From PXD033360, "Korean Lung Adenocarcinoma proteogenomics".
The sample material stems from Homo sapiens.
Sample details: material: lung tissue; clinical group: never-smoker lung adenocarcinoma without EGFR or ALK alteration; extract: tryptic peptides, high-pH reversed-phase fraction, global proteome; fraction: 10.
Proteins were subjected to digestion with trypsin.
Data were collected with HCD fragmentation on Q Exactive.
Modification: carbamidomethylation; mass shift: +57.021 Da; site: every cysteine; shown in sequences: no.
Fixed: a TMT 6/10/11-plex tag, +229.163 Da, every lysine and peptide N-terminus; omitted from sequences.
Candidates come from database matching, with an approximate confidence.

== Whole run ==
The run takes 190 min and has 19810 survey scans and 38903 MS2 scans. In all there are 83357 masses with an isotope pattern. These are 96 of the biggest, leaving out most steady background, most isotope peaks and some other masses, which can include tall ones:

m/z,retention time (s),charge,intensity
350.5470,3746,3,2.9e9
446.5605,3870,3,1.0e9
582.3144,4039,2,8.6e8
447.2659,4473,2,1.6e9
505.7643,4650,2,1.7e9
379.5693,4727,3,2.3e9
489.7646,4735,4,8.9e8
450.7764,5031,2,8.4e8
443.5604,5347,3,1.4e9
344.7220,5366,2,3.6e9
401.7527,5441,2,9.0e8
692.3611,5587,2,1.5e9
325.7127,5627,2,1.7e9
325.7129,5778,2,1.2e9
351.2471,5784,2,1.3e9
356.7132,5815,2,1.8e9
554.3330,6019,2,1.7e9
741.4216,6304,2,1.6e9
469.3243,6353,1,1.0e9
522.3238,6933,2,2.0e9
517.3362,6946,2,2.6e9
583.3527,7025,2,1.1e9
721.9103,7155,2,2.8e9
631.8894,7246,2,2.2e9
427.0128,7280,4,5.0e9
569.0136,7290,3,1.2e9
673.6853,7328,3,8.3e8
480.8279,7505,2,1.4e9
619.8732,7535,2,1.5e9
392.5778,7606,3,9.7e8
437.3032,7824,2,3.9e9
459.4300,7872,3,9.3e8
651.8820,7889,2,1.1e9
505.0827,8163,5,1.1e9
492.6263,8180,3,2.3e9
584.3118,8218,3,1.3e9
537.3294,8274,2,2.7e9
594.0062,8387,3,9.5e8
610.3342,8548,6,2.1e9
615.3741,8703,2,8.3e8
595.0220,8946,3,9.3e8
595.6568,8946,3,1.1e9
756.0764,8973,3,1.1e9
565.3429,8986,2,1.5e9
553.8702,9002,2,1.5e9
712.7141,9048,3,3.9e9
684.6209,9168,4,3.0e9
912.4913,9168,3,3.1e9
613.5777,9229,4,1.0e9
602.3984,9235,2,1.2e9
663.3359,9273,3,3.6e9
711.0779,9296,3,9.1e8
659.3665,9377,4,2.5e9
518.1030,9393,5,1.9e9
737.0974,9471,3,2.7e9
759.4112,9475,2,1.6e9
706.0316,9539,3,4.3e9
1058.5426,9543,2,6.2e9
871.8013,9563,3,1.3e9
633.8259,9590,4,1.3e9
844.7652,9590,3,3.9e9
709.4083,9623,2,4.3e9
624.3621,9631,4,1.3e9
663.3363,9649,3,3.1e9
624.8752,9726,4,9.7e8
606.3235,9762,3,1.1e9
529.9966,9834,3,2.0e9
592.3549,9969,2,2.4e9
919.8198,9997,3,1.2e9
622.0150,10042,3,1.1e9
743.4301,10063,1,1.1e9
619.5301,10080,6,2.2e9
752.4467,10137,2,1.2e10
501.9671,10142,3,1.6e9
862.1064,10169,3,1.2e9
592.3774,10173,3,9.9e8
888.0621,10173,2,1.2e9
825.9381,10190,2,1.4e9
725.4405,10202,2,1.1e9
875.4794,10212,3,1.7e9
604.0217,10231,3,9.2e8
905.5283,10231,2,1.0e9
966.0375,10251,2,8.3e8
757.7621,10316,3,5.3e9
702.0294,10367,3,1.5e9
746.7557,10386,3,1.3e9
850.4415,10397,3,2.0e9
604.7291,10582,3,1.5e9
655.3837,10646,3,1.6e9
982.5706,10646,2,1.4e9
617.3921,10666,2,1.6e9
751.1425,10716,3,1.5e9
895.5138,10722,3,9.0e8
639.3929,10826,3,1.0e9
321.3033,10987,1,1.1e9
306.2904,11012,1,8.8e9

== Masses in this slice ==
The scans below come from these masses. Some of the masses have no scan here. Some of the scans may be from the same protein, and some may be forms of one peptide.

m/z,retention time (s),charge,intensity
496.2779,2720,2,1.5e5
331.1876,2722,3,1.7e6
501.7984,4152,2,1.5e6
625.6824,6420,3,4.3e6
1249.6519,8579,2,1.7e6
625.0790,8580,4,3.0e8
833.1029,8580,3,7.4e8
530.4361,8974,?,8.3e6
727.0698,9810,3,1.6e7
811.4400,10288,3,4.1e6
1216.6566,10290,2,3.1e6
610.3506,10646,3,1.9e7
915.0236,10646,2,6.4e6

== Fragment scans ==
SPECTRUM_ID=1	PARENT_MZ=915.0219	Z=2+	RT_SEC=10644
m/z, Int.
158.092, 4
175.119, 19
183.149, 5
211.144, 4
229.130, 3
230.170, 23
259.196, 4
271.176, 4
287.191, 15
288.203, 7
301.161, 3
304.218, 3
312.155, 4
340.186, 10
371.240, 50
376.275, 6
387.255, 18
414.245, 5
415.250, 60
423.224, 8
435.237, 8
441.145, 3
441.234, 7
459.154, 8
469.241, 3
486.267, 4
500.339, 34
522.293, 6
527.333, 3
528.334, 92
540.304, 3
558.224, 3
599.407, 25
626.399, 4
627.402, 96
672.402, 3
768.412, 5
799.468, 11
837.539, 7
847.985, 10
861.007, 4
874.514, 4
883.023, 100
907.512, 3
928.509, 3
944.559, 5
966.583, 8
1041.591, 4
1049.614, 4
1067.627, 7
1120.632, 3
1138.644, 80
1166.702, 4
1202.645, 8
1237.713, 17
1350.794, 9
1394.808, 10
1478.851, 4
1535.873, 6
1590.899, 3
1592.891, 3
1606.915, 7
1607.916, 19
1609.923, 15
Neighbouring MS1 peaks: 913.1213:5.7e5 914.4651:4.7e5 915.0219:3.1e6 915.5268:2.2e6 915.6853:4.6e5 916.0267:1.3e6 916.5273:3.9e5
Sequence: GQLVPLETVLDM(ox)LR
Chance of being right: 99%
Protein: Adenylate kinase isoenzyme 1 (AK1, P00568)
Matched peaks: 883.023 [parent-CH4SO++] | 627.402 [b4] | 528.334 [b3] | 1138.644 [y10-CH4SO] | 415.250 [b2] | 371.240 [y3-CH4SO] | 500.339 [a3] | 599.407 [a4] | 230.170 [cleaved tag] | 175.119 [y1] | 387.255 [a2] | 1237.713 [y11-CH4SO] | 287.191 [b1] | 799.468 [y7-CH4SO] | 340.186 [internal-PLE] | 1394.808 [b11] | 1350.794 [y12-CH4SO] | 435.237 [y3] | 966.583 [b7] | 1202.645 [y10] | 1067.627 [b8] | 288.203 [y2] | 441.234 [internal-PLET] | 837.539 [b6] | 183.149 [internal-PL-CO] | 271.176 [y2-NH3] | 486.267 [y4-CH4SO] | 211.144 [internal-PL] | 158.092 [y1-NH3] | 1166.702 [b9] | 1041.591 [y9-CH4SO] | 1478.851 [y13-CH4SO] | 259.196 [a1] | 1049.614 [b8-H2O] | 928.509 [y8-CH4SO] | 540.304 [internal-PLETV]

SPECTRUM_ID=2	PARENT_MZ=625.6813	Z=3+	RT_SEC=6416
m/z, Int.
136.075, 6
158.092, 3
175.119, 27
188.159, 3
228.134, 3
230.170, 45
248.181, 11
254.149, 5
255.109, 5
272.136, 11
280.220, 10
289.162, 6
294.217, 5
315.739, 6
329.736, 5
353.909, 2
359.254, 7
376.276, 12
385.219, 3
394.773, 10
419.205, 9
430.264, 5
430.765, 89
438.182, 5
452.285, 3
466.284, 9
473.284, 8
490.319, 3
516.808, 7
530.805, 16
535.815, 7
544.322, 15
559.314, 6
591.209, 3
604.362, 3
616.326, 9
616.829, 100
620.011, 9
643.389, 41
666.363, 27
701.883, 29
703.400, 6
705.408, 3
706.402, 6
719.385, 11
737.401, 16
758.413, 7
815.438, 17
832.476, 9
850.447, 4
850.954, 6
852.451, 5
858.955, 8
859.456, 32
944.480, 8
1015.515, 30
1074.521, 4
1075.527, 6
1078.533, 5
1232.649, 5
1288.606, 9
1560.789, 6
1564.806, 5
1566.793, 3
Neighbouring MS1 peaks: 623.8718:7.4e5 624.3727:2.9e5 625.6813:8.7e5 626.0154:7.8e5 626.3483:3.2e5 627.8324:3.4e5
Sequence: KASDAEGDVAALNR
Chance of being right: 99%
Protein: a variant or close relative of Tropomyosin alpha-4 chain (TPM4, P67936)
Matched peaks: 616.829 [b8++] | 430.765 [b4++] | 230.170 [cleaved tag] | 643.389 [y6] | 1015.515 [y10] | 701.883 [b10++] | 666.363 [b9++] | 175.119 [y1] | 815.438 [y8] | 737.401 [b11++] | 530.805 [b6++] | 544.322 [y5] | 272.136 [y2-NH3] | 620.011 [parent-NH3+++] | 466.284 [b5++] | 1288.606 [y13] | 944.480 [y9] | 473.284 [y4] | 758.413 [y7] | 559.314 [b7++] | 289.162 [y2] | 294.217 [b1++] | 1232.649 [b8] | 329.736 [b2++] | 228.134 [internal-LN] | 385.219 [y3-NH3] | 158.092 [y1-NH3]

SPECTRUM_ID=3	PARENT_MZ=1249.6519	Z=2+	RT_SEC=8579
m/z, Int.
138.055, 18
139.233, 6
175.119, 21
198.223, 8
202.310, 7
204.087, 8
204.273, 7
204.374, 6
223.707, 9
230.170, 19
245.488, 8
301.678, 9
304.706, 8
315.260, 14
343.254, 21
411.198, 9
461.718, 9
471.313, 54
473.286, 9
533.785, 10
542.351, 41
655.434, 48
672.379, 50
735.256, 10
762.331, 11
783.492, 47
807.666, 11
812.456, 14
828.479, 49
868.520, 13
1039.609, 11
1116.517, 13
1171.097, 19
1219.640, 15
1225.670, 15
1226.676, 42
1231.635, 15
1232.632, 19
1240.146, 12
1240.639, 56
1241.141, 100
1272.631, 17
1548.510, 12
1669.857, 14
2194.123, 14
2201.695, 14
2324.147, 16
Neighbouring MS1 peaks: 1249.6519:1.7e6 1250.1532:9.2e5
Sequence: IQALQQQADEAEDRAQGLQR picked at isotope +1
Chance of being right: 99%
Protein: Tropomyosin alpha-4 chain (TPM4, P67936)
Matched peaks: 1241.141 [parent-NH3++ iso1] | 1240.639 [parent-NH3++] | 471.313 [b2] | 672.379 [y6] | 828.479 [y7] | 655.434 [b4] | 783.492 [b5] | 1226.676 [b9 iso1] | 542.351 [b3] | 343.254 [b1] | 175.119 [y1] | 230.170 [cleaved tag] | 1272.631 [y11] | 1225.670 [b9] | 315.260 [a1] | 1240.146 [parent-H2O++] | 1039.609 [b7] | 473.286 [y4]

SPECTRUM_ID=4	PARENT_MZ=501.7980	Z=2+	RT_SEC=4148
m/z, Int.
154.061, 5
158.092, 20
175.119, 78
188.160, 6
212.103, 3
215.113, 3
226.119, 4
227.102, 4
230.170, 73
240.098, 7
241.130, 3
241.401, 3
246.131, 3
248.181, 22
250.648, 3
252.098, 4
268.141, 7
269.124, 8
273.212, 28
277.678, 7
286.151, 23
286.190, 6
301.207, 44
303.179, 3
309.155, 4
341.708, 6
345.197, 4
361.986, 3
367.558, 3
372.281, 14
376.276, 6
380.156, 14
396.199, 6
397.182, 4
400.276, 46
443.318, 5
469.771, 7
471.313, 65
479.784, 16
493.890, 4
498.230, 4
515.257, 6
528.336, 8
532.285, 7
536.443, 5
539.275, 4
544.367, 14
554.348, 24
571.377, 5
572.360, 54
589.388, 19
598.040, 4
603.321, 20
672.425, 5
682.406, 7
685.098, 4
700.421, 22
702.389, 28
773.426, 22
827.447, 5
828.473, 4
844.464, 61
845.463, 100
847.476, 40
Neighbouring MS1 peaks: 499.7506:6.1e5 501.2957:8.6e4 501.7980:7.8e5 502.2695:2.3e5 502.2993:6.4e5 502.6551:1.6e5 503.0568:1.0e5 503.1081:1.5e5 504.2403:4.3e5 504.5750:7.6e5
Sequence: AVATQQR
Chance of being right: 99%
Protein: Trafficking protein particle complex subunit 12 (TRAPPC12, Q8WVT3)
Matched peaks: 175.119 [y1] | 230.170 [cleaved tag] | 471.313 [b3] | 572.360 [b4] | 400.276 [b2] | 301.207 [b1] | 273.212 [a1] | 702.389 [y6] | 554.348 [b4-H2O] | 286.151 [y2-NH3] | 700.421 [b5] | 158.092 [y1-NH3] | 603.321 [y5] | 544.367 [a4] | 372.281 [a2] | 532.285 [y4] | 682.406 [b5-H2O] | 515.257 [y4-NH3] | 672.425 [a5] | 443.318 [a3] | 828.473 [b6] | 303.179 [y2]

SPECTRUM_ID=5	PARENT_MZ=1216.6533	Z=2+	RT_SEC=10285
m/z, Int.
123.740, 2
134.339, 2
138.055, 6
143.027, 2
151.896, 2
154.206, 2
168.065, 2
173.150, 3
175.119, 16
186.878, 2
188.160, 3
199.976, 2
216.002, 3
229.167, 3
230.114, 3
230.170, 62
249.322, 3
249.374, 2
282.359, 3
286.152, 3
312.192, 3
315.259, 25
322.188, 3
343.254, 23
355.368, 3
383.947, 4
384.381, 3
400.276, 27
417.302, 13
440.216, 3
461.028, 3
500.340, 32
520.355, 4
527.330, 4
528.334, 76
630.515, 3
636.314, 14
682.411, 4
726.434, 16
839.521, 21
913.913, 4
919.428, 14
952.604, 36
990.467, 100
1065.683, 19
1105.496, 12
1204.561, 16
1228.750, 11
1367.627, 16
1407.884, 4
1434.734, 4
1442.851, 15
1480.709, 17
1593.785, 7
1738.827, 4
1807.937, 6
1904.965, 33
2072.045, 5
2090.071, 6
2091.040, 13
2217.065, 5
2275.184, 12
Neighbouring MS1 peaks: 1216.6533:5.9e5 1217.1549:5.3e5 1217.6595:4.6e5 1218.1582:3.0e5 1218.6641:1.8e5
Sequence: IGQPTLLLYVDAGPETMTQR
Chance of being right: 99%
Protein: Adenylate kinase isoenzyme 1 (AK1, P00568)
Matched peaks: 990.467 [y9] | 528.334 [b3] | 230.170 [cleaved tag] | 952.604 [b7] | 1904.965 [y17] | 500.340 [a3] | 400.276 [b2] | 315.259 [a1] | 343.254 [b1] | 839.521 [b6] | 1065.683 [b8] | 1480.709 [y13] | 1204.561 [y11] | 175.119 [y1] | 726.434 [b5] | 1367.627 [y12] | 1442.851 [b11] | 919.428 [y8] | 636.314 [y5] | 1105.496 [y10] | 1228.750 [b9] | 1593.785 [y14] | 1807.937 [y16] | 2090.071 [y19] | 2072.045 [y19-H2O] | 312.192 [internal-PTL] | 286.152 [y2-NH3] | 230.114 [internal-TQ]

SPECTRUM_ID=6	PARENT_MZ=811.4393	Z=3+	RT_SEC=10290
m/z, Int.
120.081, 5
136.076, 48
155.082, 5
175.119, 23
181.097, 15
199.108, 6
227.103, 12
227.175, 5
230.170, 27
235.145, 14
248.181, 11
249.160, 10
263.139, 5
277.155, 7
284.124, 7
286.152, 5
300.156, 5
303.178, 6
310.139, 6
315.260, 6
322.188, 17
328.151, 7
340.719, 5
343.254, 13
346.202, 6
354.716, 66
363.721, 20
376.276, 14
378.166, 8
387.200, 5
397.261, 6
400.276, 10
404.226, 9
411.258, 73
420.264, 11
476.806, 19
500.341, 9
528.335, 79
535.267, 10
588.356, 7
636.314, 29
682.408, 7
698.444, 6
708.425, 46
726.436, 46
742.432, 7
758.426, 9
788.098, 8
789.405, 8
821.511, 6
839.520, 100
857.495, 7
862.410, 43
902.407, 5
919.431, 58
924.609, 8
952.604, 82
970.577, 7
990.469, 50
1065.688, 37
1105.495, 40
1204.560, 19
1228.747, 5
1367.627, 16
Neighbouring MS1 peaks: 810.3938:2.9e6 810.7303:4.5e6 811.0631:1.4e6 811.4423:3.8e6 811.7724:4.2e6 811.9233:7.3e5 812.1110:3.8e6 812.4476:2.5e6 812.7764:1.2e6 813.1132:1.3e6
The same neutral mass as scan 5, in a different charge state and at about the same time. Shared peaks include that scan's b9, y1, y5, y8, y9, y10, y11 and y12.
Sequence: IGQPTLLLYVDAGPETMTQR
Chance of being right: 99%
Protein: Adenylate kinase isoenzyme 1 (AK1, P00568)
Matched peaks: 839.520 [b6] | 952.604 [b7] | 528.335 [b3] | 919.431 [y8] | 990.469 [y9] | 136.076 [immonium Y] | 708.425 [b5-H2O] | 726.436 [b5] | 862.410 [y7] | 1105.495 [y10] | 1065.688 [b8] | 636.314 [y5] | 230.170 [cleaved tag] | 175.119 [y1] | 1204.560 [y11] | 1367.627 [y12] | 181.097 [internal-PT-H2O] | 235.145 [internal-YV-CO] | 343.254 [b1] | 227.103 [internal-PE] | 400.276 [b2] | 249.160 [internal-LY-CO] | 535.267 [y4] | 500.341 [a3] | 404.226 [y3] | 924.609 [a7] | 378.166 [internal-YVD] | 328.151 [internal-PET] | 277.155 [internal-LY] | 284.124 [internal-GPE] | 821.511 [b6-H2O] | 199.108 [internal-PT] | 303.178 [y2] | 310.139 [internal-PET-H2O] | 698.444 [a5] | 315.260 [a1] | 263.139 [internal-YV] | 1228.747 [b9] | 155.082 [internal-GP] | 902.407 [y8-NH3] | 286.152 [y2-NH3] | 227.175 [internal-LL] | 387.200 [y3-NH3]

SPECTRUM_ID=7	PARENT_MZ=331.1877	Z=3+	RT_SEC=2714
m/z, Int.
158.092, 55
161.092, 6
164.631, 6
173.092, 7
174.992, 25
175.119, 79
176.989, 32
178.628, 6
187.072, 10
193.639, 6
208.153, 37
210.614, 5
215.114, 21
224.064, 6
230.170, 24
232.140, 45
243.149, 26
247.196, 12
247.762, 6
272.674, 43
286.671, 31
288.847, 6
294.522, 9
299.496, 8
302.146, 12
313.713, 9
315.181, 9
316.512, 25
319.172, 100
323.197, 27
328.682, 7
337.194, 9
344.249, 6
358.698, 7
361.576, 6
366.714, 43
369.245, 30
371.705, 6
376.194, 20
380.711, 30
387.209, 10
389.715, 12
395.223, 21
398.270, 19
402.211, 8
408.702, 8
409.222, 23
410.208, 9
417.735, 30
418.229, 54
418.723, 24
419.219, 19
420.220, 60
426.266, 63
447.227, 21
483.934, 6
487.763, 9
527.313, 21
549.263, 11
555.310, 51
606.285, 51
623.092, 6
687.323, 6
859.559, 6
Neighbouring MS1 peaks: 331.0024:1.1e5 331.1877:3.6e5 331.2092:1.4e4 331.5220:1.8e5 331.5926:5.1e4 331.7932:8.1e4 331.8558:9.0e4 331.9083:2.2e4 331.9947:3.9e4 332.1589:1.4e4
Sequence: RGETSGR
Chance of being right: 99%
Protein: Adenylate kinase isoenzyme 1 (AK1, P00568)
Matched peaks: 319.172 [y3] | 175.119 [y1] | 426.266 [b2-NH3] | 420.220 [y4] | 158.092 [y1-NH3] | 606.285 [y6] | 555.310 [b3-NH3] | 232.140 [y2] | 286.671 [b3++] | 380.711 [b5++] | 230.170 [cleaved tag] | 409.222 [b6++] | 215.114 [y2-NH3] | 302.146 [y3-NH3] | 549.263 [y5] | 187.072 [internal-GE] | 337.194 [b4++] | 402.211 [y4-H2O] | 328.682 [b4-NH3++] | 193.639 [b1++] | 371.705 [b5-H2O++] | 210.614 [y4++]

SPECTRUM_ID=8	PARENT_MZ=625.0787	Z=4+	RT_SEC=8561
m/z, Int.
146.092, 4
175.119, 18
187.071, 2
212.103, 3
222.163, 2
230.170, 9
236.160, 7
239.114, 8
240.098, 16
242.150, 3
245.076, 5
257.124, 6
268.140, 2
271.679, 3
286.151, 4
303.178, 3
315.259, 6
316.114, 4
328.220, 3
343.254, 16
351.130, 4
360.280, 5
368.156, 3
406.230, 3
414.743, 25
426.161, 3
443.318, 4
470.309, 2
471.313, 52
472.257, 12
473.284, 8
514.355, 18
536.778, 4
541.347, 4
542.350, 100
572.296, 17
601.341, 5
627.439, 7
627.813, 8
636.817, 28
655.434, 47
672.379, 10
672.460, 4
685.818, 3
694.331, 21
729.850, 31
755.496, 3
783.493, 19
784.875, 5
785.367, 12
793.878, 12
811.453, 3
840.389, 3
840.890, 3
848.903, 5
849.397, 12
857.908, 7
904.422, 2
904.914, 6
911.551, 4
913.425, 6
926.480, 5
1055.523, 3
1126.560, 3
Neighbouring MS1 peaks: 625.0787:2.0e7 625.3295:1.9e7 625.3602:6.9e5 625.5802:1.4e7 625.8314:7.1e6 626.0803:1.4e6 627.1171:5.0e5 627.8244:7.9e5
Sequence: IQALQQQADEAEDRAQGLQR
Chance of being right: 99%
Protein: Tropomyosin alpha-4 chain (TPM4, P67936)
Matched peaks: 542.350 [b3] | 471.313 [b2] | 655.434 [b4] | 729.850 [y13++] | 636.817 [y11++] | 414.743 [y7++] | 694.331 [y12++] | 783.493 [b5] | 175.119 [y1] | 514.355 [a3] | 572.296 [y10++] | 343.254 [b1] | 472.257 [y8++] | 785.367 [y14-NH3++] | 793.878 [y14++] | 849.397 [y15-NH3++] | 672.379 [y6] | 230.170 [cleaved tag] | 473.284 [y4] | 627.813 [y11-H2O++] | 627.439 [a4] | 857.908 [y15++] | 257.124 [internal-QQ] | 315.259 [a1] | 913.425 [y16-NH3++] | 601.341 [y5] | 245.076 [internal-DE] | 926.480 [y8-NH3] | 784.875 [y14-H2O++] | 848.903 [y15-H2O++] | 316.114 [internal-ADE] | 911.551 [b6] | 536.778 [y9++] | 286.151 [y2-NH3] | 443.318 [a2] | 1126.560 [y10-NH3] | 1055.523 [y9-NH3] | 811.453 [y7-NH3] | 406.230 [y7-NH3++] | 303.178 [y2] | 755.496 [a5] | 685.818 [y12-NH3++] | 242.150 [internal-LQ] | 187.071 [internal-AD]

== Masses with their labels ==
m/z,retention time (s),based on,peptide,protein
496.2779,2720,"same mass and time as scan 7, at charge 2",RGETSGR,AK1
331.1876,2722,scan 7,RGETSGR,AK1
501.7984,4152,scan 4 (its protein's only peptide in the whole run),AVATQQR,TRAPPC12 (rests on one peptide)
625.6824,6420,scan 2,KASDAEGDVAALNR,a variant or close relative of TPM4
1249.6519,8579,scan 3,IQALQQQADEAEDRAQGLQR picked at isotope +1,TPM4
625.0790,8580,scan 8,IQALQQQADEAEDRAQGLQR,TPM4
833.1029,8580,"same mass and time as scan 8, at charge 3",IQALQQQADEAEDRAQGLQR,TPM4
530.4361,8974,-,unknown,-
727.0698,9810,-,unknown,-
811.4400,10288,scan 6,IGQPTLLLYVDAGPETMTQR,AK1
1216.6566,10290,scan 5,IGQPTLLLYVDAGPETMTQR,AK1
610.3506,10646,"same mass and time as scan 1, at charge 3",GQLVPLETVLDM(ox)LR,AK1
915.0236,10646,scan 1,GQLVPLETVLDM(ox)LR,AK1

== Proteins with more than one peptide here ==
- Scans 1, 5, 6 and 7: 3 peptides of Adenylate kinase isoenzyme 1 (AK1, P00568). These scans cover residues 64-77, 109-128 and 132-138 of its 194 residues.
- Scans 2, 3 and 8: 2 peptides of Tropomyosin alpha-4 chain (TPM4, P67936) or of its close relatives.